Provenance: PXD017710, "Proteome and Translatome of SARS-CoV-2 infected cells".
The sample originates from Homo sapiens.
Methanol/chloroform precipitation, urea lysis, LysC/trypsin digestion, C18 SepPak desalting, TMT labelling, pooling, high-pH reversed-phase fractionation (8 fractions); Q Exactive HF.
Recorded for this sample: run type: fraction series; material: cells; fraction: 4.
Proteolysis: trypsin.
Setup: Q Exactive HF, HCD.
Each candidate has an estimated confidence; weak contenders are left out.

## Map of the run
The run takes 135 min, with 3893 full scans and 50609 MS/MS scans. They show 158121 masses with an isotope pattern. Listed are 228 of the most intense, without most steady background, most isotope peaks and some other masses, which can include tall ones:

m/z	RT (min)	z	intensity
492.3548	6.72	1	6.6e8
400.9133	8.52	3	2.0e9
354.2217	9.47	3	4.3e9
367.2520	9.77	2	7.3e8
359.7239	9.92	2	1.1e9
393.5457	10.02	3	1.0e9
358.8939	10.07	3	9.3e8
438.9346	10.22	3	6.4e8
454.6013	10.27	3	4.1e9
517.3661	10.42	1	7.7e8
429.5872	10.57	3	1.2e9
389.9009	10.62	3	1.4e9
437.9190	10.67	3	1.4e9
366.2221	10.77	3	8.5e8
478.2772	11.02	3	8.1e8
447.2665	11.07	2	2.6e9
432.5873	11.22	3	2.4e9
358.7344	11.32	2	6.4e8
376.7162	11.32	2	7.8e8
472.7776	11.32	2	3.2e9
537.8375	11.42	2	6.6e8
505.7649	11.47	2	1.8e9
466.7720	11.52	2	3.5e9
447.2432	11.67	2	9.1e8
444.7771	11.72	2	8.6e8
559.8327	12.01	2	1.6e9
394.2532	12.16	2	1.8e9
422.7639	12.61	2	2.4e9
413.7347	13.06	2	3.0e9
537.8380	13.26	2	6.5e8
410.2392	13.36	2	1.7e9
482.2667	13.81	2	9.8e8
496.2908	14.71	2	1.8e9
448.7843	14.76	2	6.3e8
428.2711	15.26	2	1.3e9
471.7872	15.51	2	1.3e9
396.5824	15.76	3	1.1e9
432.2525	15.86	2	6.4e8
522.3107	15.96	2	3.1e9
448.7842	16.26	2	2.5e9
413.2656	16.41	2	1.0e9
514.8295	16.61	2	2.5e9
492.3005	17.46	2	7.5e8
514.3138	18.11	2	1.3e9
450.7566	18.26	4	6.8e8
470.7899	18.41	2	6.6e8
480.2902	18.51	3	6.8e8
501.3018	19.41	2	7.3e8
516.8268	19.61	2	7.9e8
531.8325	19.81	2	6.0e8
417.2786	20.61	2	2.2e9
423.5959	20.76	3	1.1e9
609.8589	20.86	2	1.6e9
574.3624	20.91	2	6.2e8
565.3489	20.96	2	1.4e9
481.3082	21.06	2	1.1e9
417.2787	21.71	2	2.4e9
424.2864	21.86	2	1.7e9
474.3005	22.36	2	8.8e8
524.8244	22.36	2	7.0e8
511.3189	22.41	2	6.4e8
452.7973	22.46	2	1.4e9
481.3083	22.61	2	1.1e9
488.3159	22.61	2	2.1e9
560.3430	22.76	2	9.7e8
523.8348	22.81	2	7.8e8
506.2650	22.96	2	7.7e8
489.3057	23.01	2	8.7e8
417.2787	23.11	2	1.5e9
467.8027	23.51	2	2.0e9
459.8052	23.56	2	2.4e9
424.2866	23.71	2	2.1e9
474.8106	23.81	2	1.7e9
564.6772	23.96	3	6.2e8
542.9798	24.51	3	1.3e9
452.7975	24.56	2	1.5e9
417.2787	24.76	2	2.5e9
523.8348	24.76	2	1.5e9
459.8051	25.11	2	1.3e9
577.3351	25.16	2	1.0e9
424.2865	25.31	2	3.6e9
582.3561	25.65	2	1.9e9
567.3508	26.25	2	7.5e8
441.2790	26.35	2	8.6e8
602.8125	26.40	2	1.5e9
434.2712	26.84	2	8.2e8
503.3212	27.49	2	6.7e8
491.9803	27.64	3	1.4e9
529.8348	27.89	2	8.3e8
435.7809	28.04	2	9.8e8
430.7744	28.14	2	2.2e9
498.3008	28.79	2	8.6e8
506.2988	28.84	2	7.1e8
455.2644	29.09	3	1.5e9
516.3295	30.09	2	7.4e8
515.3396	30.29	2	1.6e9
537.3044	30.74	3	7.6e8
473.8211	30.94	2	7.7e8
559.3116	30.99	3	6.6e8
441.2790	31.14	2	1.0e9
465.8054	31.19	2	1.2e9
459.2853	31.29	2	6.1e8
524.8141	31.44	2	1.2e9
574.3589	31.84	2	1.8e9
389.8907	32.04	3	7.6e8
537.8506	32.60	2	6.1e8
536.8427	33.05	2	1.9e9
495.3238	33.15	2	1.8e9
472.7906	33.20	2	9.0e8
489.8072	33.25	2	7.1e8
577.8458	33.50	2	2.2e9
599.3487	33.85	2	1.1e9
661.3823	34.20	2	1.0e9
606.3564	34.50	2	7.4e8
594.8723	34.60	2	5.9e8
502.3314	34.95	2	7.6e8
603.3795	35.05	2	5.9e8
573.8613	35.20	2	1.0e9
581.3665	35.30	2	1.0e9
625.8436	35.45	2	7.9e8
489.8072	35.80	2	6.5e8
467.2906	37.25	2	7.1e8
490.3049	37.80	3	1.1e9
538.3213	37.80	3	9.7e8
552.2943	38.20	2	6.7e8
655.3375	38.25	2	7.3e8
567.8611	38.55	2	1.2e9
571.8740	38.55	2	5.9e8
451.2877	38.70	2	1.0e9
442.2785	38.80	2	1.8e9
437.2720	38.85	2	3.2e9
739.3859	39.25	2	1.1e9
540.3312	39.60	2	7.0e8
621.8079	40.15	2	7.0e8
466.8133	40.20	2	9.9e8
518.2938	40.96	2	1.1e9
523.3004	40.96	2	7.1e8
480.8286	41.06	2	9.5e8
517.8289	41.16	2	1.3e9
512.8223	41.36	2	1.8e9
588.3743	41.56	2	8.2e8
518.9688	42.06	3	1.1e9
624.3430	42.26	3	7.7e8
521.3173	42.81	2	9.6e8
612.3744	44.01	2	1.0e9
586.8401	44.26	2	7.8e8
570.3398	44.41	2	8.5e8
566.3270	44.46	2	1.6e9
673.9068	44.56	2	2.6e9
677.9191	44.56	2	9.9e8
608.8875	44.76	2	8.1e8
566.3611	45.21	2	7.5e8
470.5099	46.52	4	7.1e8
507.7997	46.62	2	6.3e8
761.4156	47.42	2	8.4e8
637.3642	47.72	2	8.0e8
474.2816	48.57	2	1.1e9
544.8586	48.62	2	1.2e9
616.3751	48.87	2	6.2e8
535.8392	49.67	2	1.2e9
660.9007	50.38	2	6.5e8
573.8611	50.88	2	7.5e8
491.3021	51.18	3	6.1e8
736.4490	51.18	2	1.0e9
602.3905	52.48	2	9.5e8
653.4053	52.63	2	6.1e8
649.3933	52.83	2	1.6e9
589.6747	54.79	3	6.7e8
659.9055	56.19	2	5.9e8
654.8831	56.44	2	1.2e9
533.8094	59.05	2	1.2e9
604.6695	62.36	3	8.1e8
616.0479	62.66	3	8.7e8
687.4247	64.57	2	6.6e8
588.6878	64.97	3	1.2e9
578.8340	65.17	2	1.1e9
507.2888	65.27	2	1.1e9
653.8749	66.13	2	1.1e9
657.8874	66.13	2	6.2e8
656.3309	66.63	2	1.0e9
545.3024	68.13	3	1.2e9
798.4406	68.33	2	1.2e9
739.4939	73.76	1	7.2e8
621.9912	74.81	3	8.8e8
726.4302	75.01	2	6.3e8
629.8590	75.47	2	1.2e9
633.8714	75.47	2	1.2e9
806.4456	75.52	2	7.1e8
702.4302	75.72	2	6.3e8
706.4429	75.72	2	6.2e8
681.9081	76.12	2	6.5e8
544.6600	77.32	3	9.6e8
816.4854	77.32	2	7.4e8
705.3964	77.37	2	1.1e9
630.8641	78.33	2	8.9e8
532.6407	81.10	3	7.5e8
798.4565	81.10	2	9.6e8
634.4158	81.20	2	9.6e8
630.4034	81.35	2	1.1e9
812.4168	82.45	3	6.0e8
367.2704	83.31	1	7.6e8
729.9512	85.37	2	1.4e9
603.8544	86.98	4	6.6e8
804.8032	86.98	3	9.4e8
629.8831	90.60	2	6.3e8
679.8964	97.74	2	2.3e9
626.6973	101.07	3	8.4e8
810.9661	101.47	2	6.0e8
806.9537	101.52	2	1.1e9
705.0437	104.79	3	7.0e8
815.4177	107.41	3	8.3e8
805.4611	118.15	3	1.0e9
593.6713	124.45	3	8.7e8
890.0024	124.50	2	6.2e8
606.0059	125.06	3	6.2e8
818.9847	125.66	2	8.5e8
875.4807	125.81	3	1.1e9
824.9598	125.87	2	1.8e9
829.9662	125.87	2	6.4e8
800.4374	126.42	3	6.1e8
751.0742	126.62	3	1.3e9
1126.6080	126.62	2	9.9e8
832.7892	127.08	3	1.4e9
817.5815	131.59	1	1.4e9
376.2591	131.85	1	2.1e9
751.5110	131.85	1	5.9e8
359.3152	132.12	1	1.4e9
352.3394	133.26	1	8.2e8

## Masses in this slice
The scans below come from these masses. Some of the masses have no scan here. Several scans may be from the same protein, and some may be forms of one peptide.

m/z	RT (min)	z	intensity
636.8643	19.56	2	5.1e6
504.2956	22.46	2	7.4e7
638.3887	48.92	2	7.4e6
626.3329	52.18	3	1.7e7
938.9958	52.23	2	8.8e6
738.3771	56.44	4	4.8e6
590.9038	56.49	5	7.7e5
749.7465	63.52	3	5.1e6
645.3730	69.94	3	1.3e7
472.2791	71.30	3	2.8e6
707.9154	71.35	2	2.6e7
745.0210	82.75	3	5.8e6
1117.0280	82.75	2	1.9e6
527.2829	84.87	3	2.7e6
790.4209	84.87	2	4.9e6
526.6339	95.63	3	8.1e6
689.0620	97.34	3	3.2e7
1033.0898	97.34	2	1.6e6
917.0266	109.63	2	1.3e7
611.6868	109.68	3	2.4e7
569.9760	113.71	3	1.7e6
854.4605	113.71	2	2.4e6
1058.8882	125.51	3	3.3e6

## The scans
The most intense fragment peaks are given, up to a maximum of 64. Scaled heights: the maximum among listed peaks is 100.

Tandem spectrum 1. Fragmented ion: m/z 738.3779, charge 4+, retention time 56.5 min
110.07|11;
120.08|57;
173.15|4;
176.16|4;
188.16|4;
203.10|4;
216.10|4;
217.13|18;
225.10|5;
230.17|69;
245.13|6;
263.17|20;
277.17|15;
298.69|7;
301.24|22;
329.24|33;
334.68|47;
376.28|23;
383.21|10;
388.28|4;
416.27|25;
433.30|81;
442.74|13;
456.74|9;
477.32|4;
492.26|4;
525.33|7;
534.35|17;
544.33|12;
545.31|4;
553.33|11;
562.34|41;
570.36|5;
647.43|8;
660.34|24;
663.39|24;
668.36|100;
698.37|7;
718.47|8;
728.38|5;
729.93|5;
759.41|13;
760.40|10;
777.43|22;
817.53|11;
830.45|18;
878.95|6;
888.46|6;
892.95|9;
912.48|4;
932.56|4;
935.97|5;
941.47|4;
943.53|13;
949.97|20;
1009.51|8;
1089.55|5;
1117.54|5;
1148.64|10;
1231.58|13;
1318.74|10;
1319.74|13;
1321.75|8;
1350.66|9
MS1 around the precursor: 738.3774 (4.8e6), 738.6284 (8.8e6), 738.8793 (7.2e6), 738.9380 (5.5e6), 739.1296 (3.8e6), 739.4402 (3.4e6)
Marked peaks:
- y1 +K[TMT6plex], 376.28
- y2 +G, 433.30
- y3 +E, 562.34
- y4 +T, 663.39
- y5 +N, 777.43
- b1 +[TMT6plex]-V, 329.24
- b2 +S, 416.27
- b3 +H, 553.33
- b3²⁺, 277.17
- b4 +D, 668.36
- b4²⁺, 334.68
- b5²⁺ +P, 383.21
- b6 +F, 912.48
- b6²⁺, 456.74
- b7²⁺ +A, 492.26
- b10²⁺ +QQR, 698.37
- b13²⁺ +PYE, 892.95
- b14²⁺ +N, 949.97
- y3-H2O, 544.33
- y3-NH3, 545.31
- y5-NH3, 760.40
- y6-NH3, 888.46
- b14-NH3²⁺, 941.47
- a1, 301.24
- a2, 388.28
- a3, 525.33
- int(NT), 216.10
- int(PF-CO), 217.13
- int(SH), 225.10
- int(PF), 245.13
- int(PFAQQR), 728.38
- imm(H), 110.07
- imm(F), 120.08
- cleaved tag, 230.17
First choice: [TMT6plex]-VSHDPFAQQRPYENFQNTEGK[TMT6plex] (99%)
From: Receptor-interacting serine/threonine-protein kinase 1 (RIPK1, Q13546)
Further peaks fit a co-eluting peptide: [TMT6plex]-VSEDVAIGTK[TMT6plex] (2+), giving y2 477.32, y3 534.35, y4 647.43, b4 660.34, y5 718.47, b5 759.41, y6 817.53, b6 830.45, y7 932.56, b7 943.53, y9 1148.64

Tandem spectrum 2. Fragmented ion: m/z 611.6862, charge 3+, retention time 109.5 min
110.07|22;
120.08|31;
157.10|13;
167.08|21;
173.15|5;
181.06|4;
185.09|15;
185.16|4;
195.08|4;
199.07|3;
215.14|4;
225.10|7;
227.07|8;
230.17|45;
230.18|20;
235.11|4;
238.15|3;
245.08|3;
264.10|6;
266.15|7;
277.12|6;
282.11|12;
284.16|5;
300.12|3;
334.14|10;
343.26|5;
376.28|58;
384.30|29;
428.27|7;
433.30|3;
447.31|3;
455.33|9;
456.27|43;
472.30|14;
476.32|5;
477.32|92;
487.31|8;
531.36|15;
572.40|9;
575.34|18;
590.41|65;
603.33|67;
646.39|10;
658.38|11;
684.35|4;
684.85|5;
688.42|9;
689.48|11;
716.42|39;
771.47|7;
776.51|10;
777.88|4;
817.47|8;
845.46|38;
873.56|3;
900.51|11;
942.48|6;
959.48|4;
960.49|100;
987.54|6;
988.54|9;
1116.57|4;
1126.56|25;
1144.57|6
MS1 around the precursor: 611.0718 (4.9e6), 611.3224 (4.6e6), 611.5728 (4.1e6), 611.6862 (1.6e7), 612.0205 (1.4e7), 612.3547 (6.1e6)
Marked peaks:
- y1 +K[TMT6plex], 376.28
- y2 +T, 477.32
- y3 +L, 590.41
- y4 +V, 689.48
- y5 +S, 776.51
- y6 +P, 873.56
- b2 +[TMT6plex]-PE, 456.27
- b3 +F, 603.33
- b4 +L, 716.42
- b5 +E, 845.46
- b6 +D, 960.49
- b8 +PS, 1144.57
- y3-H2O, 572.40
- b6-H2O, 942.48
- b8-H2O, 1126.56
- a2, 428.27
- a3, 575.34
- a4, 688.42
- a5, 817.47
- a8, 1116.57
- int(PS-CO), 157.10
- int(PS-H2O), 167.08
- int(PS), 185.09
- int(LT), 215.14
- int(ED-H2O), 227.07
- int(ED), 245.08
- int(PSV-H2O), 266.15
- int(EF), 277.12
- int(DPS-H2O), 282.11
- int(PSV), 284.16
- int(DPS), 300.12
- imm(F), 120.08
- cleaved tag, 230.17
First choice: [TMT6plex]-PEFLEDPSVLTK[TMT6plex] (99%)
From: Lamina-associated polypeptide 2, isoform alpha (TMPO, P42166)

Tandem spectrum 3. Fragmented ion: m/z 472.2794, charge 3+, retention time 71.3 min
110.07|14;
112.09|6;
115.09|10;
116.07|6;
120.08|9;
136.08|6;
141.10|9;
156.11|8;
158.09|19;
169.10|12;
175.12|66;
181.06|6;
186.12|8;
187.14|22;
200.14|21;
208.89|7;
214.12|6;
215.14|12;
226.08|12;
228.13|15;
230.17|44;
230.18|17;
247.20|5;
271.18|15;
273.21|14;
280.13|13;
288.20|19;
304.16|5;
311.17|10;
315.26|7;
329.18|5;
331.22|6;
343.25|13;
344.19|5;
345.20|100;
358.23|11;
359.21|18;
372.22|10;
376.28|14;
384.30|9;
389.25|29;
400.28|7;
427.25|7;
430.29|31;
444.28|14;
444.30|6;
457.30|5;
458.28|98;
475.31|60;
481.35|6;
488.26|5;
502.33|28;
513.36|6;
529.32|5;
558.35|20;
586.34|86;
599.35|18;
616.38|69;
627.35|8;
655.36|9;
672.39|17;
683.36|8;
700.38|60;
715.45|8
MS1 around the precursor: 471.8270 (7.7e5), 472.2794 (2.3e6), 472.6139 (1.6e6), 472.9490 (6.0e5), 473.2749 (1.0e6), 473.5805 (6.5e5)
Marked peaks:
- y1 +R, 175.12
- y2 +L, 288.20
- y3 +T, 389.25
- y4 +I, 502.33
- y5 +N, 616.38
- y6 +V, 715.45
- y6²⁺, 358.23
- b1 +[TMT6plex]-D, 345.20
- b2 +L, 458.28
- b3 +Q, 586.34
- b4 +N, 700.38
- y1-NH3, 158.09
- y2-NH3, 271.18
- y3-NH3, 372.22
- y3-H2O²⁺, 186.12
- y5-NH3, 599.35
- b4-NH3, 683.36
- a2, 430.29
- a3, 558.35
- a4, 672.39
- int(IT-CO), 187.14
- int(NI-CO), 200.14
- int(NV), 214.12
- int(IT), 215.14
- int(NI), 228.13
- int(NIT-H2O), 311.17
- int(NIT), 329.18
- imm(R-NH3), 112.09
- cleaved tag, 230.17
First choice: [TMT6plex]-DLQNVNITLR (99%)
From: Prohibitin 1 (PHB1, P35232)

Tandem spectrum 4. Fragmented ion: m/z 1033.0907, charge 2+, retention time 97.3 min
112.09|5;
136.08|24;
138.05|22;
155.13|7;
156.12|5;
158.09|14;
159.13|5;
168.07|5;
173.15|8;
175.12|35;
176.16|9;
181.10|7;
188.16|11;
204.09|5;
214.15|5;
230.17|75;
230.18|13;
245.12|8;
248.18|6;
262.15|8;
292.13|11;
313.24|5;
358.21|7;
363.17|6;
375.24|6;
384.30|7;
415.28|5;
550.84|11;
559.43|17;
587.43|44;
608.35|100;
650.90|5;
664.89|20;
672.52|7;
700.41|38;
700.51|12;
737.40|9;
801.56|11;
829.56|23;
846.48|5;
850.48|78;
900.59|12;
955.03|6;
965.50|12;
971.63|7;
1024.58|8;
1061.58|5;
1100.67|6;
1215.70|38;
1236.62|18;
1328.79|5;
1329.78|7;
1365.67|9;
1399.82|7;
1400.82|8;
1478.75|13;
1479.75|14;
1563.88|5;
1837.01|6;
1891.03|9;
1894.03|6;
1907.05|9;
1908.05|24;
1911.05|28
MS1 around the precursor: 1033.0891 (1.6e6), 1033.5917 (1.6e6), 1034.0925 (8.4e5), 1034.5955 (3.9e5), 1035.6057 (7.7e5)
Marked peaks:
- y1 +R, 175.12
- y2 +S, 262.15
- y3 +L, 375.24
- y6 +AYQ, 737.40
- y7 +I, 850.48
- y8 +D, 965.50
- y11 +AAE, 1236.62
- y12 +E, 1365.67
- y13 +L, 1478.75
- b1 +[TMT6plex]-K[TMT6plex], 587.43
- b2 +L, 700.51
- b3 +E, 829.56
- b4 +A, 900.59
- b5 +A, 971.63
- b6 +E, 1100.67
- b7 +D, 1215.70
- b7²⁺, 608.35
- b8 +I, 1328.79
- b8²⁺, 664.89
- b9 +A, 1399.82
- b9²⁺, 700.41
- y1-NH3, 158.09
- y2-NH3, 245.12
- y3-NH3, 358.21
- a1, 559.43
- a2, 672.52
- a3, 801.56
- precursor-NH3²⁺, 1024.58
- int(YQ), 292.13
- int(AYQ), 363.17
- imm(R-NH3), 112.09
- imm(Y), 136.08
- cleaved tag, 230.17
- b8+i, 1329.78
- b9+i, 1400.82
- y13+i, 1479.75
First choice: [TMT6plex]-K[TMT6plex]LEAAEDIAYQLSR (99%)
From: Prohibitin 1 (PHB1, P35232)

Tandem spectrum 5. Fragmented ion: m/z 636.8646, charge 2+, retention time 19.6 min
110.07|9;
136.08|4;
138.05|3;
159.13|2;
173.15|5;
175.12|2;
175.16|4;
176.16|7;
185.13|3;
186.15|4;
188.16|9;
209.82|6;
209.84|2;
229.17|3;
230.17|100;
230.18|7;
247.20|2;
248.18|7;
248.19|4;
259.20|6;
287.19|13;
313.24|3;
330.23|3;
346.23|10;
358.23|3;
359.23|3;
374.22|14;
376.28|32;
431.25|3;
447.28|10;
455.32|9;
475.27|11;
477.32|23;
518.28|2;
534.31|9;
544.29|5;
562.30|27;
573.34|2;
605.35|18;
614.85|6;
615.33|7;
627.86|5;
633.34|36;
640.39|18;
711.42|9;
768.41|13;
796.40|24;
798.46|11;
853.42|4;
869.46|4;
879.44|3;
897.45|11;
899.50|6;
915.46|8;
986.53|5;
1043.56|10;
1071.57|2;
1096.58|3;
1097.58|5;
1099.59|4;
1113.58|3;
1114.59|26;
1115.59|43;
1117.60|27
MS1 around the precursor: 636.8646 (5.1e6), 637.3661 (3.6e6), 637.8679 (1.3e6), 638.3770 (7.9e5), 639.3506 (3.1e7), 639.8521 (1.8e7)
Marked peaks:
- y1 +K[TMT6plex], 376.28
- y2 +T, 477.32
- y3 +Y, 640.39
- y4 +A, 711.42
- y5 +S, 798.46
- y6 +T, 899.50
- y7 +S, 986.53
- b1 +[TMT6plex]-G, 287.19
- b2 +S, 374.22
- b3 +T, 475.27
- b4 +S, 562.30
- b5 +A, 633.34
- b6 +Y, 796.40
- b7 +T, 897.45
- b4-H2O, 544.29
- b5-H2O, 615.33
- b7-H2O, 879.44
- a1, 259.20
- a2, 346.23
- a3, 447.28
- a4, 534.31
- a5, 605.35
- a6, 768.41
- a7, 869.46
- precursor-H2O²⁺, 627.86
- imm(Y), 136.08
- cleaved tag, 230.17
First choice: [TMT6plex]-GSTSAYTK[TMT6plex] (99%)
From: Snurportin-1 (SNUPN, O95149)

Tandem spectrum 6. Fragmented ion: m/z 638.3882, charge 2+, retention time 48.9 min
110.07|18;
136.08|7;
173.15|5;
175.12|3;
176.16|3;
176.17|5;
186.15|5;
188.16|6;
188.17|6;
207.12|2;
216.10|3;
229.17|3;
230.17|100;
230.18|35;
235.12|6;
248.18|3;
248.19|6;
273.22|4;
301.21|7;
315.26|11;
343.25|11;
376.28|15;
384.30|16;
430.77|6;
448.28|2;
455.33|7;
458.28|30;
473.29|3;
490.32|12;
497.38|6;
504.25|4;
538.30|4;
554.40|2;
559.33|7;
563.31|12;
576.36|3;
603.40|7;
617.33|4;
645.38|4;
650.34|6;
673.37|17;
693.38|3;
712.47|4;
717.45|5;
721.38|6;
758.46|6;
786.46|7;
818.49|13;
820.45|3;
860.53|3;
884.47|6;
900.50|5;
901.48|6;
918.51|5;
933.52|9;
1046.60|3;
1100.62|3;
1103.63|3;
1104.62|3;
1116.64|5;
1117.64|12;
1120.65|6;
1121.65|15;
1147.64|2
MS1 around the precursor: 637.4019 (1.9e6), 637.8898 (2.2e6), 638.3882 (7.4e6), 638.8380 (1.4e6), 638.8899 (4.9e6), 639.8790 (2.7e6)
Marked peaks:
- y1 +K[TMT6plex], 376.28
- y2 +N, 490.32
- y3 +L, 603.40
- y4 +N, 717.45
- y5 +T, 818.49
- y6 +D, 933.52
- b1 +[TMT6plex]-I, 343.25
- b2 +D, 458.28
- b3 +T, 559.33
- b4 +N, 673.37
- b5 +L, 786.46
- b6 +N, 900.50
- y2-NH3, 473.29
- a1, 315.26
- a4, 645.38
- a5, 758.46
- cleaved tag, 230.17
First choice: [TMT6plex]-IDTNLNK[TMT6plex] (99%)
From: Succinate dehydrogenase [ubiquinone] iron-sulfur subunit, mitochondrial (SDHB, P21912)

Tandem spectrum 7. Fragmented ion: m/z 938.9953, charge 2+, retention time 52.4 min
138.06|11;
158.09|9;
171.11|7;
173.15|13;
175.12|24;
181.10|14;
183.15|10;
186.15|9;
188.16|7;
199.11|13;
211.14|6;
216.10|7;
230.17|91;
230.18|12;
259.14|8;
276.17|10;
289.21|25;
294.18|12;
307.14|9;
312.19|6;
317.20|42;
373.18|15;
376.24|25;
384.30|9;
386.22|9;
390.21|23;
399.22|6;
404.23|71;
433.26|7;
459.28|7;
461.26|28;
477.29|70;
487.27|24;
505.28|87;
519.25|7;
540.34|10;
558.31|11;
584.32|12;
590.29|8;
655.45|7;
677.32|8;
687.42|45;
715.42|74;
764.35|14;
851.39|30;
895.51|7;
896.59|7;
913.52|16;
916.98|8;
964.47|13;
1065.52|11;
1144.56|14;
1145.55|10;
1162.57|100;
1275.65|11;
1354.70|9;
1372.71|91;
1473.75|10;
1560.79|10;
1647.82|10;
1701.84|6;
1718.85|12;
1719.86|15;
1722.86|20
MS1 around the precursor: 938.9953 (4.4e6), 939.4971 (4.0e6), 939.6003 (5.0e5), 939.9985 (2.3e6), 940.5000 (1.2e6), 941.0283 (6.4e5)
Marked peaks:
- y1 +R, 175.12
- y2 +T, 276.17
- y3 +N, 390.21
- y4 +E, 519.25
- y5 +A, 590.29
- y6 +S, 677.32
- y7 +S, 764.35
- y8 +S, 851.39
- y9 +I, 964.47
- y10 +T, 1065.52
- y11 +P, 1162.57
- y12 +L, 1275.65
- y13 +P, 1372.71
- y14 +T, 1473.75
- y15 +S, 1560.79
- b1 +[TMT6plex]-S, 317.20
- b2 +S, 404.23
- b3 +T, 505.28
- b5 +PL, 715.42
- b7 +PT, 913.52
- y1-NH3, 158.09
- y2-NH3, 259.14
- y3-NH3, 373.18
- y11-H2O, 1144.56
- y11-NH3, 1145.55
- y13-H2O, 1354.70
- b2-H2O, 386.22
- b3-H2O, 487.27
- b4-H2O, 584.32
- b7-H2O, 895.51
- a1, 289.21
- a2, 376.24
- a3, 477.29
- a5, 687.42
- int(TP-CO), 171.11
- int(TP-H2O), 181.10
- int(PL-CO), 183.15
- int(TP), 199.11
- int(PL), 211.14
- int(NT), 216.10
- int(TPL-H2O), 294.18
- int(TPL), 312.19
- int(STPL), 399.22
- cleaved tag, 230.17
First choice: [TMT6plex]-SSTPLPTISSSAENTR (99%)
From: Lamina-associated polypeptide 2, isoform alpha (TMPO, P42166)

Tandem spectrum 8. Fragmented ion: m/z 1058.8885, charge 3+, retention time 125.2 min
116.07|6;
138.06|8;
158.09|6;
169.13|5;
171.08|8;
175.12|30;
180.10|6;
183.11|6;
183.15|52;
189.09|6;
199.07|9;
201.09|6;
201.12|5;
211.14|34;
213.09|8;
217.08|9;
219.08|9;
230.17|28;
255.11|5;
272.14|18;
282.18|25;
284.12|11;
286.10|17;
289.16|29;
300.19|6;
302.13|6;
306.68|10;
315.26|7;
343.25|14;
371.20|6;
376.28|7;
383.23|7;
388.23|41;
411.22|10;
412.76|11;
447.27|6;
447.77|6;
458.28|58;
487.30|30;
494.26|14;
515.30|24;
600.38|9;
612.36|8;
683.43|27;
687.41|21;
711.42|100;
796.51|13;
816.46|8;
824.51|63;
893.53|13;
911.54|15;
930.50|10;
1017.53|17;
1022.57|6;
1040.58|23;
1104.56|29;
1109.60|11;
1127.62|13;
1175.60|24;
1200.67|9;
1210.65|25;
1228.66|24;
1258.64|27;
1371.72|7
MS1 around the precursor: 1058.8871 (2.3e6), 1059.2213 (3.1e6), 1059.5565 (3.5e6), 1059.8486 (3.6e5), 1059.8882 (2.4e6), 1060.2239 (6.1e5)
Marked peaks:
- y1 +R, 175.12
- y2 +N, 289.16
- y3 +V, 388.23
- y4 +V, 487.30
- y5 +L, 600.38
- y6 +S, 687.41
- y7 +E, 816.46
- y8 +N, 930.50
- y9 +S, 1017.53
- y10 +S, 1104.56
- y11 +A, 1175.60
- b1 +[TMT6plex]-I, 343.25
- b2 +D, 458.28
- b3 +G, 515.30
- b4 +P, 612.36
- b5 +V, 711.42
- b6 +I, 824.51
- b7 +S, 911.54
- b8 +E, 1040.58
- b9 +S, 1127.62
- b10 +T, 1228.66
- y1-NH3, 158.09
- y2-NH3, 272.14
- y3-NH3, 371.20
- y12-CH4SO, 1258.64
- y13-CH4SO, 1371.72
- b7-H2O, 893.53
- b8-H2O, 1022.57
- b9-H2O, 1109.60
- b10-H2O, 1210.65
- a1, 315.26
- a5, 683.43
- a6, 796.51
- a10, 1200.67
- int(ST-H2O), 171.08
- int(IS-H2O), 183.11
- int(PI-CO), 183.15
- int(ST), 189.09
- int(SE-H2O), 199.07
- int(AE), 201.09
- int(IS), 201.12
- int(PI), 211.14
- int(SE), 217.08
- int(M[Oxidation]A), 219.08
- int(PIA), 282.18
- int(AET-H2O), 284.12
- int(VIS), 300.19
- int(AET), 302.13
- int(TPIA), 383.23
- int(PIAE), 411.22
- cleaved tag, 230.17
First choice: [TMT6plex]-IDGPVISESTPIAETIM[Oxidation]ASSNESLVVNR (99%)
From: Lamina-associated polypeptide 2, isoforms beta/gamma (TMPO, P42167)

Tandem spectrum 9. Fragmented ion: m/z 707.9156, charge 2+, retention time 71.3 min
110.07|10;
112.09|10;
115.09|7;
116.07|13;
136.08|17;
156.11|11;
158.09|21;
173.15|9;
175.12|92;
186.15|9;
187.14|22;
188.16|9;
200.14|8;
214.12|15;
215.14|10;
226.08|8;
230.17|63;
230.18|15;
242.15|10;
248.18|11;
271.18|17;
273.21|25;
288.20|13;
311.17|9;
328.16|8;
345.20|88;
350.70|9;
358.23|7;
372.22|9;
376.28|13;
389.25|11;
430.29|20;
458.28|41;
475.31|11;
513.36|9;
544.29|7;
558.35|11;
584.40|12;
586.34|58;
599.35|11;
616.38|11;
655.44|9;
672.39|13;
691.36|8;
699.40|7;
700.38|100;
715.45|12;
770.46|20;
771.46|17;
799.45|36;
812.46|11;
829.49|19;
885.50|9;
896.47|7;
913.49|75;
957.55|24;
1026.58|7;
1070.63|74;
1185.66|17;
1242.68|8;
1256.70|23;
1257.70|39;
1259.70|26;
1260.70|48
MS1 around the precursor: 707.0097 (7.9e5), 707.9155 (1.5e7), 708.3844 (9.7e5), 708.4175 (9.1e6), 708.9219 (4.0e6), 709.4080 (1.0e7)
Same neutral mass as scan 3, at another charge and at about the same time. Shared peaks include that scan's b3, b4, y1, y2, y3, y5, y6 and y6²⁺.
Marked peaks:
- y1 +R, 175.12
- y2 +L, 288.20
- y3 +T, 389.25
- y5 +NI, 616.38
- y6 +V, 715.45
- y6²⁺, 358.23
- y7 +N, 829.49
- y8 +Q, 957.55
- y9 +L, 1070.63
- b1 +[TMT6plex]-D, 345.20
- b2 +L, 458.28
- b3 +Q, 586.34
- b4 +N, 700.38
- b5 +V, 799.45
- b6 +N, 913.49
- b7 +I, 1026.58
- y1-NH3, 158.09
- y2-NH3, 271.18
- y3-NH3, 372.22
- y5-NH3, 599.35
- y7-NH3, 812.46
- b6-NH3, 896.47
- a2, 430.29
- a3, 558.35
- a4, 672.39
- a5, 771.46
- a6, 885.50
- precursor-NH3²⁺, 699.40
- int(IT-CO), 187.14
- int(NV), 214.12
- int(IT), 215.14
- int(LQ), 242.15
- int(NVN), 328.16
- imm(R-NH3), 112.09
- cleaved tag, 230.17
First choice: [TMT6plex]-DLQNVNITLR (99%)
From: Prohibitin 1 (PHB1, P35232)

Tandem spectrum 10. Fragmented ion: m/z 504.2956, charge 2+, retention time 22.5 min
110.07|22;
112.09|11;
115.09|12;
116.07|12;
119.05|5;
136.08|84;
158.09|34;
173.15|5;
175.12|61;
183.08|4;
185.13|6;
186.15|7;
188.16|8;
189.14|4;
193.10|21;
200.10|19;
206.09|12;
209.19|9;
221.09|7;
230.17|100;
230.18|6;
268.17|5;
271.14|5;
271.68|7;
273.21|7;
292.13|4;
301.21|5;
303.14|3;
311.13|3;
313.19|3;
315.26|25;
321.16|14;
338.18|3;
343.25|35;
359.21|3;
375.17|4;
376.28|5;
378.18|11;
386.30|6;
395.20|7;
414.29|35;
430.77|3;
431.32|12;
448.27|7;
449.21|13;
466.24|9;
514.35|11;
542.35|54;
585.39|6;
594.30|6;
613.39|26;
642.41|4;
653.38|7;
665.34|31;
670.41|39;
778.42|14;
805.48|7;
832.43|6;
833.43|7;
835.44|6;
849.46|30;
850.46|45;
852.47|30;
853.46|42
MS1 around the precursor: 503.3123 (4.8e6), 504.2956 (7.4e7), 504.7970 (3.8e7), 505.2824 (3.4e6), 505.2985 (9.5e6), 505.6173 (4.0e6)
Marked peaks:
- y1 +R, 175.12
- y2 +Y, 338.18
- y3 +G, 395.20
- y4 +A, 466.24
- y5 +Q, 594.30
- y6 +A, 665.34
- b1 +[TMT6plex]-L, 343.25
- b2 +A, 414.29
- b3 +Q, 542.35
- b4 +A, 613.39
- b5 +G, 670.41
- y1-NH3, 158.09
- y2-NH3, 321.16
- y3-NH3, 378.18
- y4-NH3, 449.21
- b5-NH3, 653.38
- a1, 315.26
- a2, 386.30
- a3, 514.35
- a4, 585.39
- a5, 642.41
- int(GY-CO), 193.10
- int(AQ), 200.10
- int(GY), 221.09
- int(AQA), 271.14
- int(AGY), 292.13
- imm(R-NH3), 112.09
- imm(Y), 136.08
- cleaved tag, 230.17
First choice: [TMT6plex]-LAQAGYR (99%)
From: Bifunctional epoxide hydrolase 2 (EPHX2, P34913) (or a close relative)

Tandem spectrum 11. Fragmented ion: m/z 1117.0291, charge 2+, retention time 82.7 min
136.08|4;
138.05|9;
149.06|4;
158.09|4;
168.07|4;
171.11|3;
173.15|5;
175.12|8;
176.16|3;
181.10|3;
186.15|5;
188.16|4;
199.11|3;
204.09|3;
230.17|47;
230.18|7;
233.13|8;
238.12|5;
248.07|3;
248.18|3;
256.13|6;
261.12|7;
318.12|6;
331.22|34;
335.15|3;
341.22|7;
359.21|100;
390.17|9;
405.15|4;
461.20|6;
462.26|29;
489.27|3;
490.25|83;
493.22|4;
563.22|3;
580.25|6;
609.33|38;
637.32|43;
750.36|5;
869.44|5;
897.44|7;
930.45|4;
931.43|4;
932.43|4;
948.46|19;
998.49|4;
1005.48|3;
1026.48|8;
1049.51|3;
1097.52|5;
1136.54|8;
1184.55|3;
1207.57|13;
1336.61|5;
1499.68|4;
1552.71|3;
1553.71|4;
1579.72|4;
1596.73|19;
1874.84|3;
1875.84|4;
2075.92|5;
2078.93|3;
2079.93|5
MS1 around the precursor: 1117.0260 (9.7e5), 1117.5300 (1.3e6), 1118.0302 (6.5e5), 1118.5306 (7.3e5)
Marked peaks:
- y1 +R, 175.12
- y2 +C[Carbamidomethyl], 335.15
- y4 +AS, 493.22
- y5 +S, 580.25
- y7 +GI, 750.36
- y9 +PT, 948.46
- y10 +T, 1049.51
- y11 +S, 1136.54
- y12 +A, 1207.57
- y13 +E, 1336.61
- y14 +Y, 1499.68
- y15 +P, 1596.73
- y17 +MF, 1874.84
- b1 +[TMT6plex]-E, 359.21
- b2 +M, 490.25
- b3 +F, 637.32
- b5 +PY, 897.44
- b6 +E, 1026.48
- b7 +A, 1097.52
- b8 +S, 1184.55
- y1-NH3, 158.09
- y2-NH3, 318.12
- y3-NH3, 405.15
- y5-NH3, 563.22
- y9-H2O, 930.45
- y9-NH3, 931.43
- a1, 331.22
- a2, 462.26
- a3, 609.33
- a5, 869.44
- a6, 998.49
- int(GI), 171.11
- int(TP-H2O), 181.10
- int(TP), 199.11
- int(PY-CO), 233.13
- int(PTG-H2O), 238.12
- int(SC[Carbamidomethyl]), 248.07
- int(PTG), 256.13
- int(PY), 261.12
- int(PYE), 390.17
- int(PYEA), 461.20
- imm(Y), 136.08
- cleaved tag, 230.17
- y9-NH3+i, 932.43
- y17+i, 1875.84
First choice: [TMT6plex]-EMFPYEASTPTGISASC[Carbamidomethyl]R (99%)
From: Lamina-associated polypeptide 2, isoforms beta/gamma (TMPO, P42167)

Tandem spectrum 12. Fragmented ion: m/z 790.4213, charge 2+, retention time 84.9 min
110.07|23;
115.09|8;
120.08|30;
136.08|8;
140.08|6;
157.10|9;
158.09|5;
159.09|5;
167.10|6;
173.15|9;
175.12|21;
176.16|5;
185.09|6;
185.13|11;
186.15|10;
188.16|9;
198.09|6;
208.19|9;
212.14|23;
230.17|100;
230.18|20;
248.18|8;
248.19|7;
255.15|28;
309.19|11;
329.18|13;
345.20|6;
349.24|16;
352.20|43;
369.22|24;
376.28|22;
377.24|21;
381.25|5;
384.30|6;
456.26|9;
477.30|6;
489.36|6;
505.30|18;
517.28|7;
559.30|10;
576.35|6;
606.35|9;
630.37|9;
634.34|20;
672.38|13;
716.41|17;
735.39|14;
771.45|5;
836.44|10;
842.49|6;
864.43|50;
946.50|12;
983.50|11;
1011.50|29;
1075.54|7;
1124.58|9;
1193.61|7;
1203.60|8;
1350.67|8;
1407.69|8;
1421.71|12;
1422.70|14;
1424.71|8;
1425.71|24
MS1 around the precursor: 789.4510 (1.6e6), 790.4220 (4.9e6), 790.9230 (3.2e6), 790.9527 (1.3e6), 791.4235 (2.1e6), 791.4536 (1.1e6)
Marked peaks:
- y1 +R, 175.12
- y3 +PP, 369.22
- y4 +S, 456.26
- y6 +FL, 716.41
- y8 +TE, 946.50
- y9 +E, 1075.54
- y10 +Q, 1203.60
- b1 +[TMT6plex]-F, 377.24
- b2 +Q, 505.30
- b3 +E, 634.34
- b4 +T, 735.39
- b5 +E, 864.43
- b6 +F, 1011.50
- b7 +L, 1124.58
- y1-NH3, 158.09
- y2-NH3, 255.15
- y3-NH3, 352.20
- b8-H2O, 1193.61
- a1, 349.24
- a2, 477.30
- a3, 606.35
- a5, 836.44
- a6, 983.50
- int(SP-CO), 157.10
- int(SP), 185.09
- imm(F), 120.08
- cleaved tag, 230.17
First choice: [TMT6plex]-FQETEFLSPPR (99%)
From: Lamina-associated polypeptide 2, isoform alpha (TMPO, P42166)

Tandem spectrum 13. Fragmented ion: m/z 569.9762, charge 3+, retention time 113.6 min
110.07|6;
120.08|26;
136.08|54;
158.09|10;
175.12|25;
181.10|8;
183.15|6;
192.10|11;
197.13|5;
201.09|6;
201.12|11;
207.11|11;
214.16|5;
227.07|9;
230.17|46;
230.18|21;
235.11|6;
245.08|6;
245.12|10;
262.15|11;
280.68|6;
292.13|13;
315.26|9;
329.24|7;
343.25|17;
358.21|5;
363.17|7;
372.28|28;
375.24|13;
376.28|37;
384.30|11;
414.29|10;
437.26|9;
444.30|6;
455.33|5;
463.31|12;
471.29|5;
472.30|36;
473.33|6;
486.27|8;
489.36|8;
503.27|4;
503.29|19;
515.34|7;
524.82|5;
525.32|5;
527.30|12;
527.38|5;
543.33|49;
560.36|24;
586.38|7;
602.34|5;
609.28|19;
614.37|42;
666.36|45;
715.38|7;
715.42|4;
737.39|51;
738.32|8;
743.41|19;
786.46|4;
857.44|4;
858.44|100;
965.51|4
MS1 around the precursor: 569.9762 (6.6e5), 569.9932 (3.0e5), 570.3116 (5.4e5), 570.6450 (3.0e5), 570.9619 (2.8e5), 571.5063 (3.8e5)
Compared with scan 4, this peptide measures about 357.26 Da lighter. Shared peaks include scan 4's y1, y2, y3, y6 and y8. Moved by the same mass: scan 4's b2 to 343.25 (b1 here), b3 to 472.30 (b2 here), b4 to 543.33 (b3 here), b5 to 614.37 (b4 here), b6 to 743.41 (b5 here).
Marked peaks:
- y1 +R, 175.12
- y2 +S, 262.15
- y3 +L, 375.24
- y4 +Q, 503.29
- y5 +Y, 666.36
- y6 +A, 737.39
- y8 +DI, 965.51
- b1 +[TMT6plex]-L, 343.25
- b2 +E, 472.30
- b3 +A, 543.33
- b4 +A, 614.37
- b5 +E, 743.41
- b6 +D, 858.44
- y1-NH3, 158.09
- y2-NH3, 245.12
- y3-NH3, 358.21
- y4-NH3, 486.27
- b3-H2O, 525.32
- a1, 315.26
- a2, 444.30
- a3, 515.34
- a4, 586.38
- a5, 715.42
- int(EA), 201.09
- int(LS), 201.12
- int(AY-CO), 207.11
- int(ED-H2O), 227.07
- int(AY), 235.11
- int(ED), 245.08
- int(YQ), 292.13
- int(AYQ), 363.17
- imm(Y), 136.08
- cleaved tag, 230.17
First choice: [TMT6plex]-LEAAEDIAYQLSR (99%)
From: Prohibitin 1 (PHB1, P35232)

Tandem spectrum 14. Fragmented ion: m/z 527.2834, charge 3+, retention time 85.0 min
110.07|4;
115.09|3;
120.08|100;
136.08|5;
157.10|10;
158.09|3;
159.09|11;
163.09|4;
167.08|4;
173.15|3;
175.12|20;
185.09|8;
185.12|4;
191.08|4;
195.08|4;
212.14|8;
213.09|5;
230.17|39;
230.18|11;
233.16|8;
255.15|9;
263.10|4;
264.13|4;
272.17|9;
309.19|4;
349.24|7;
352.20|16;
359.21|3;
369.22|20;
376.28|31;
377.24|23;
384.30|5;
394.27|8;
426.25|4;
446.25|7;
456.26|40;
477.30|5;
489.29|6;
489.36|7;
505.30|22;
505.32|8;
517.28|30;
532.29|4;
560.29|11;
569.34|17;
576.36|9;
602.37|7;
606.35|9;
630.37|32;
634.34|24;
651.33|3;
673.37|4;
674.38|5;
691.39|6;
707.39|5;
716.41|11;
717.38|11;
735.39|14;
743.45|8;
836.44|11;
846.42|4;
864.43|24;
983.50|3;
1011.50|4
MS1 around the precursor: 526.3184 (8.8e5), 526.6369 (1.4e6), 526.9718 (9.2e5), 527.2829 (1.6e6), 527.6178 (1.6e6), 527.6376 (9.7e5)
Same neutral mass as scan 12, at another charge and at about the same time. The peaks in common include scan 12's b3, b4, b5, b6, y1, y3, y4 and y6.
Marked peaks:
- y1 +R, 175.12
- y2 +P, 272.17
- y3 +P, 369.22
- y3²⁺, 185.12
- y4 +S, 456.26
- y5 +L, 569.34
- y6 +F, 716.41
- b1 +[TMT6plex]-F, 377.24
- b2 +Q, 505.30
- b3 +E, 634.34
- b4 +T, 735.39
- b5 +E, 864.43
- b6 +F, 1011.50
- y1-NH3, 158.09
- y2-NH3, 255.15
- y3-NH3, 352.20
- b4-H2O, 717.38
- b5-H2O, 846.42
- a1, 349.24
- a2, 477.30
- a3, 606.35
- a4, 707.39
- a5, 836.44
- a6, 983.50
- int(SP-CO), 157.10
- int(SP-H2O), 167.08
- int(SP), 185.09
- imm(F), 120.08
- cleaved tag, 230.17
First choice: [TMT6plex]-FQETEFLSPPR (99%)
From: Lamina-associated polypeptide 2, isoform alpha (TMPO, P42166)

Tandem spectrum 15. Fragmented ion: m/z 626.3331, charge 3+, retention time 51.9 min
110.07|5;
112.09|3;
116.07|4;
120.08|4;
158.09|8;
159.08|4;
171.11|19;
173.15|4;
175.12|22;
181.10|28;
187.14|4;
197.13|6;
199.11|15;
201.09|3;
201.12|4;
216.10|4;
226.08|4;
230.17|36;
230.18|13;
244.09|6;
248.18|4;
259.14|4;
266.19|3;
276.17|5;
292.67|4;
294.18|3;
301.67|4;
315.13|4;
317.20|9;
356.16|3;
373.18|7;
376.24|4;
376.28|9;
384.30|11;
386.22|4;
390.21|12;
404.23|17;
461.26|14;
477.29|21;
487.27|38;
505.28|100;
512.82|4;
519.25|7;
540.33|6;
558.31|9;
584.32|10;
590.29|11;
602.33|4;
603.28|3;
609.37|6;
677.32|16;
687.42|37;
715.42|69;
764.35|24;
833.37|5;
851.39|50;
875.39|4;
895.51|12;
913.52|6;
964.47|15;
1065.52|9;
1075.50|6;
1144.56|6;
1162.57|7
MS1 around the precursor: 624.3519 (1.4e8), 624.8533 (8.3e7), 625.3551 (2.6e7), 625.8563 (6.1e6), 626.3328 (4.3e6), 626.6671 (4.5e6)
Same neutral mass as scan 7, in a different charge state and at about the same time. Recurring here: that scan's y4, y5, y6, y7, y8, y9, y10 and y11.
Marked peaks:
- y1 +R, 175.12
- y2 +T, 276.17
- y3 +N, 390.21
- y4 +E, 519.25
- y5 +A, 590.29
- y6 +S, 677.32
- y7 +S, 764.35
- y8 +S, 851.39
- y9 +I, 964.47
- y10 +T, 1065.52
- y11 +P, 1162.57
- b1 +[TMT6plex]-S, 317.20
- b2 +S, 404.23
- b3 +T, 505.28
- b4 +P, 602.33
- b5 +L, 715.42
- b7 +PT, 913.52
- y1-NH3, 158.09
- y2-NH3, 259.14
- y3-NH3, 373.18
- y8-H2O, 833.37
- y11-H2O, 1144.56
- b2-H2O, 386.22
- b3-H2O, 487.27
- b4-H2O, 584.32
- b7-H2O, 895.51
- a2, 376.24
- a3, 477.29
- a5, 687.42
- int(SA), 159.08
- int(TP-CO), 171.11
- int(TP-H2O), 181.10
- int(TP), 199.11
- int(AE), 201.09
- int(IS), 201.12
- int(NT), 216.10
- int(EN-H2O), 226.08
- int(EN), 244.09
- int(AEN), 315.13
- imm(R-NH3), 112.09
- cleaved tag, 230.17
First choice: [TMT6plex]-SSTPLPTISSSAENTR (99%)
From: Lamina-associated polypeptide 2, isoform alpha (TMPO, P42166)

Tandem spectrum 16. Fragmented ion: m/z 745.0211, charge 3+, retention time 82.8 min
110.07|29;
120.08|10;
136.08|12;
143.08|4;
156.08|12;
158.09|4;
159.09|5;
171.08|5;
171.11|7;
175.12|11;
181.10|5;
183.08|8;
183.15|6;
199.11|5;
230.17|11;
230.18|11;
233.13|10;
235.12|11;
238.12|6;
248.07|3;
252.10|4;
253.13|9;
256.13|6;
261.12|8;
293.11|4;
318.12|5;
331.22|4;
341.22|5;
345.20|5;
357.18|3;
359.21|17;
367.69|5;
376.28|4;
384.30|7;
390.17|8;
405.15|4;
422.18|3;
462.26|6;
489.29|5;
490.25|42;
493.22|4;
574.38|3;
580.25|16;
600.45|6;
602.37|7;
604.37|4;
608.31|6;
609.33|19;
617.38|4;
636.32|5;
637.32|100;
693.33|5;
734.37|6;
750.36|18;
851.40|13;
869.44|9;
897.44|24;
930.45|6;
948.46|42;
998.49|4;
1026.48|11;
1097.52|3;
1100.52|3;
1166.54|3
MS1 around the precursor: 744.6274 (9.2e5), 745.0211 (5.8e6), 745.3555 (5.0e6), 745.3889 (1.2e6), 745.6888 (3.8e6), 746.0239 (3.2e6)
The same neutral mass as scan 11, at another charge and at about the same time. Shared peaks include that scan's b5, b6, b7, y1, y4, y5, y7 and y9.
Marked peaks:
- y1 +R, 175.12
- y3 +SC[Carbamidomethyl], 422.18
- y4 +A, 493.22
- y5 +S, 580.25
- y6 +I, 693.33
- y7 +G, 750.36
- y8 +T, 851.40
- y9 +P, 948.46
- b1 +[TMT6plex]-E, 359.21
- b2 +M, 490.25
- b3 +F, 637.32
- b4 +P, 734.37
- b5 +Y, 897.44
- b6 +E, 1026.48
- b7 +A, 1097.52
- y1-NH3, 158.09
- y2-NH3, 318.12
- y3-NH3, 405.15
- y9-H2O, 930.45
- b8-H2O, 1166.54
- a1, 331.22
- a2, 462.26
- a3, 609.33
- a5, 869.44
- a6, 998.49
- int(GI), 171.11
- int(TP-H2O), 181.10
- int(TP), 199.11
- int(PY-CO), 233.13
- int(PTG-H2O), 238.12
- int(SC[Carbamidomethyl]), 248.07
- int(PTG), 256.13
- int(PY), 261.12
- int(YE), 293.11
- int(ASTP), 357.18
- int(PYE), 390.17
- imm(F), 120.08
- imm(Y), 136.08
- cleaved tag, 230.17
First choice: [TMT6plex]-EMFPYEASTPTGISASC[Carbamidomethyl]R (99%)
From: Lamina-associated polypeptide 2, isoforms beta/gamma (TMPO, P42167)

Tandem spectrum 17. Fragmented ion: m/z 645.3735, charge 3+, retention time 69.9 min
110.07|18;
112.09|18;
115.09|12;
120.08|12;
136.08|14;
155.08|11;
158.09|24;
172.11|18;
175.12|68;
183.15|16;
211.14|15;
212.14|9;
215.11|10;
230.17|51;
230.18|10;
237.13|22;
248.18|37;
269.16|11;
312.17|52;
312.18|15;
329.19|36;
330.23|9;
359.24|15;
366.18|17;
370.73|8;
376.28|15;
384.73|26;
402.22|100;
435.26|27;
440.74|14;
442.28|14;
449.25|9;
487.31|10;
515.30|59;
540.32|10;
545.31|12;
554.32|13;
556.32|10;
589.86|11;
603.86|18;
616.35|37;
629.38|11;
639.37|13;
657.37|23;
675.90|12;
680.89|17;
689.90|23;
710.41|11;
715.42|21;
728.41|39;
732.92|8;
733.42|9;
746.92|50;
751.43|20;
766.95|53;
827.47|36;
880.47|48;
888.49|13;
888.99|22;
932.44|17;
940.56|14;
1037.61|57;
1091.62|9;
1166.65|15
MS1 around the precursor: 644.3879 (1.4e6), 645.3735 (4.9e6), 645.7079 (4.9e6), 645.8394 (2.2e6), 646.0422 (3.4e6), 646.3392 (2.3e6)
Marked peaks:
- y1 +R, 175.12
- y3 +PG, 329.19
- y4 +L, 442.28
- y5 +N, 556.32
- y6 +T, 657.37
- y7 +A, 728.41
- y8 +V, 827.47
- y9 +L, 940.56
- y10 +P, 1037.61
- y11 +E, 1166.65
- y13²⁺ +PR, 710.41
- y14²⁺ +L, 766.95
- b2 +[TMT6plex]-GD, 402.22
- b3 +L, 515.30
- b5²⁺ +PR, 384.73
- b6²⁺ +E, 449.25
- b8²⁺ +PL, 554.32
- b9²⁺ +V, 603.86
- b10²⁺ +A, 639.37
- b11²⁺ +T, 689.90
- b12²⁺ +N, 746.92
- y1-NH3, 158.09
- y2-NH3, 215.11
- y3-NH3, 312.17
- b5-NH3, 751.43
- b6-NH3, 880.47
- b6-NH3²⁺, 440.74
- b8-H2O²⁺, 545.31
- b11-H2O²⁺, 680.89
- a3, 487.31
- int(PG), 155.08
- int(LP-CO), 183.15
- int(LP), 211.14
- imm(R-NH3), 112.09
- cleaved tag, 230.17
First choice: [TMT6plex]-GDLPREPLVATNLPGR (99%)
From: Lamina-associated polypeptide 2, isoform alpha (TMPO, P42166)

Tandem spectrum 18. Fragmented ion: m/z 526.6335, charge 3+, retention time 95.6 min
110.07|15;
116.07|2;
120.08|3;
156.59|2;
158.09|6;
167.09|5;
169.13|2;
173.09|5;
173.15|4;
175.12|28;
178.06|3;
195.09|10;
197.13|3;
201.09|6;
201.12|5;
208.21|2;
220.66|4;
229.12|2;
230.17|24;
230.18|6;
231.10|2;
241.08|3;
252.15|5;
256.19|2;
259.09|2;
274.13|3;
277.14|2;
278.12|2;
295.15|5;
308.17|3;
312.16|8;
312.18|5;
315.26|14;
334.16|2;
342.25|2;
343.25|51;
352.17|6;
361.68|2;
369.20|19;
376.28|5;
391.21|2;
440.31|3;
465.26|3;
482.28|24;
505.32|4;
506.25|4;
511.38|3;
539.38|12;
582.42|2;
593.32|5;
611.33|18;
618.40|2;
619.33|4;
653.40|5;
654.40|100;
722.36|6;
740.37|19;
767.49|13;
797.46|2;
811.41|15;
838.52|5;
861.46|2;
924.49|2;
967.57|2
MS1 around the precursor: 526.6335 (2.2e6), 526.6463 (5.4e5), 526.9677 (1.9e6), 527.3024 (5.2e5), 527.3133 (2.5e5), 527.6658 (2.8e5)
Marked peaks:
- y1 +R, 175.12
- y2 +H, 312.18
- y2²⁺, 156.59
- y3 +G, 369.20
- y4 +L, 482.28
- y5 +E, 611.33
- y6 +E, 740.37
- y7 +A, 811.41
- y8 +L, 924.49
- b1 +[TMT6plex]-L, 343.25
- b2 +P, 440.31
- b3 +V, 539.38
- b4 +D, 654.40
- b5 +L, 767.49
- b6 +A, 838.52
- b7 +E, 967.57
- y1-NH3, 158.09
- y2-NH3, 295.15
- y3-NH3, 352.17
- y4-NH3, 465.26
- y5-H2O, 593.32
- y6-H2O, 722.36
- y6-H2O²⁺, 361.68
- a1, 315.26
- a3, 511.38
- int(GH-CO), 167.09
- int(PV-CO), 169.13
- int(AE-CO), 173.09
- int(GH), 195.09
- int(PV), 197.13
- int(AE), 201.09
- int(DL-CO), 201.12
- int(DL), 229.12
- int(EE-CO), 231.10
- int(EE-H2O), 241.08
- int(EE), 259.09
- int(LGH), 308.17
- int(PVD), 312.16
- imm(H), 110.07
- cleaved tag, 230.17
First choice: [TMT6plex]-LPVDLAEELGHR (99%)
From: Cyclin-dependent kinase inhibitor 2A (CDKN2A, P42771)

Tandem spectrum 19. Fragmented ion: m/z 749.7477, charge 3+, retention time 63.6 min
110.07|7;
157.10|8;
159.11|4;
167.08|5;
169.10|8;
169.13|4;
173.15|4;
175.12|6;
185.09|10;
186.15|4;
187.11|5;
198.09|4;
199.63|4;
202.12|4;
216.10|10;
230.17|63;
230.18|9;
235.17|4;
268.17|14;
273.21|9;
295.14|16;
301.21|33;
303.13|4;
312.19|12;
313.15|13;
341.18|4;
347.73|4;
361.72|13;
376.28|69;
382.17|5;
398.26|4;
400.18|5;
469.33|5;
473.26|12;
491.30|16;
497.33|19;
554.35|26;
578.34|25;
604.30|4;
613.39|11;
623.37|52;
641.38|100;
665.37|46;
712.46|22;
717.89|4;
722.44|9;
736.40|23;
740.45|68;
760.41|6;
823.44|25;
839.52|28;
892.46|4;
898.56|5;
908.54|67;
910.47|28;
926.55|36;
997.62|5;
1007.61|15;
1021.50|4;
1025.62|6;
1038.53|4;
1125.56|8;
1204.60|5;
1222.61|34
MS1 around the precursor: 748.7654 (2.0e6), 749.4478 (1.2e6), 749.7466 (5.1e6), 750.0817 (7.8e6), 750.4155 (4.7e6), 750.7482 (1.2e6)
Marked peaks:
- y1 +K[TMT6plex], 376.28
- y2 +D, 491.30
- y3 +S, 578.34
- y4 +S, 665.37
- y5 +A, 736.40
- y6 +S, 823.44
- y7 +S, 910.47
- y8 +Q, 1038.53
- y9 +S, 1125.56
- y10 +P, 1222.61
- b1 +[TMT6plex]-A, 301.21
- b2 +P, 398.26
- b3 +V, 497.33
- b4 +G, 554.35
- b5 +S, 641.38
- b6 +V, 740.45
- b7 +V, 839.52
- b8 +S, 926.55
- b9 +V, 1025.62
- y7-H2O, 892.46
- y8-NH3, 1021.50
- y10-H2O, 1204.60
- b5-H2O, 623.37
- b6-H2O, 722.44
- b8-H2O, 908.54
- b9-H2O, 1007.61
- a1, 273.21
- a3, 469.33
- a5, 613.39
- a6, 712.46
- a8, 898.56
- a9, 997.62
- int(VG), 157.10
- int(SV-CO), 159.11
- int(PS-H2O), 167.08
- int(SV-H2O), 169.10
- int(PS), 185.09
- int(SV), 187.11
- int(SQ-H2O), 198.09
- int(SQ), 216.10
- int(PSQ-H2O), 295.14
- int(SQS), 303.13
- int(PSQ), 313.15
- int(PVGS), 341.18
- int(PSQS), 400.18
- cleaved tag, 230.17
First choice: [TMT6plex]-APVGSVVSVPSQSSASSDK[TMT6plex] (99%)
From: Arf-GAP domain and FG repeat-containing protein 1 (AGFG1, P52594)

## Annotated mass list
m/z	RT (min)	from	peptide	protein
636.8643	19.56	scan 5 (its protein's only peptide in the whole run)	[TMT6plex]-GSTSAYTK[TMT6plex]	SNUPN (rests on one peptide)
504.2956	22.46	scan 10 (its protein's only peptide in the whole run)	[TMT6plex]-LAQAGYR	EPHX2 (or a close relative) (rests on one peptide)
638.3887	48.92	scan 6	[TMT6plex]-IDTNLNK[TMT6plex]	SDHB
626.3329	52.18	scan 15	[TMT6plex]-SSTPLPTISSSAENTR	TMPO
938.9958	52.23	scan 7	[TMT6plex]-SSTPLPTISSSAENTR	TMPO
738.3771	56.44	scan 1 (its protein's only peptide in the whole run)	[TMT6plex]-VSHDPFAQQRPYENFQNTEGK[TMT6plex]	RIPK1 (rests on one peptide)
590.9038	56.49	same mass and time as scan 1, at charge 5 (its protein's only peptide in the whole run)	[TMT6plex]-VSHDPFAQQRPYENFQNTEGK[TMT6plex]	RIPK1 (rests on one peptide)
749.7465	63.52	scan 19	[TMT6plex]-APVGSVVSVPSQSSASSDK[TMT6plex]	AGFG1
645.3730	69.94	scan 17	[TMT6plex]-GDLPREPLVATNLPGR	TMPO
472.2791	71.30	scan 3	[TMT6plex]-DLQNVNITLR	PHB1
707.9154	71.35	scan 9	[TMT6plex]-DLQNVNITLR	PHB1
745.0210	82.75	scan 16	[TMT6plex]-EMFPYEASTPTGISASC[Carbamidomethyl]R	TMPO
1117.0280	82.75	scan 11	[TMT6plex]-EMFPYEASTPTGISASC[Carbamidomethyl]R	TMPO
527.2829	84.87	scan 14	[TMT6plex]-FQETEFLSPPR	TMPO
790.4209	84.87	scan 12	[TMT6plex]-FQETEFLSPPR	TMPO
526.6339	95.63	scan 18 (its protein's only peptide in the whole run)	[TMT6plex]-LPVDLAEELGHR	CDKN2A (rests on one peptide)
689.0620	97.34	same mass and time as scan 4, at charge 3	[TMT6plex]-K[TMT6plex]LEAAEDIAYQLSR	PHB1
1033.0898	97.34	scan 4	[TMT6plex]-K[TMT6plex]LEAAEDIAYQLSR	PHB1
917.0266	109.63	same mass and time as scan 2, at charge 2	[TMT6plex]-PEFLEDPSVLTK[TMT6plex]	TMPO
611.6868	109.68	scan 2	[TMT6plex]-PEFLEDPSVLTK[TMT6plex]	TMPO
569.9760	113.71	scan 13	[TMT6plex]-LEAAEDIAYQLSR	PHB1
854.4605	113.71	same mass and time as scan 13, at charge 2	[TMT6plex]-LEAAEDIAYQLSR	PHB1
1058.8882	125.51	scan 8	[TMT6plex]-IDGPVISESTPIAETIM[Oxidation]ASSNESLVVNR	TMPO

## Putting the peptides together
- Scans 2, 7, 12, 14, 15 and 17: 4 peptides of Lamina-associated polypeptide 2, isoform alpha (TMPO, P42166). These scans cover residues 2-13, 158-173, 249-264 and 417-427 of its 694 residues.
- Scans 3, 4, 9 and 13: 3 peptides of Prohibitin 1 (PHB1, P35232). These scans cover residues 84-93 and 240-253 of its 272 residues.
- Scans 8, 11 and 16: 2 peptides of Lamina-associated polypeptide 2, isoforms beta/gamma (TMPO, P42167). These scans cover residues 270-297 and 347-364 of its 454 residues.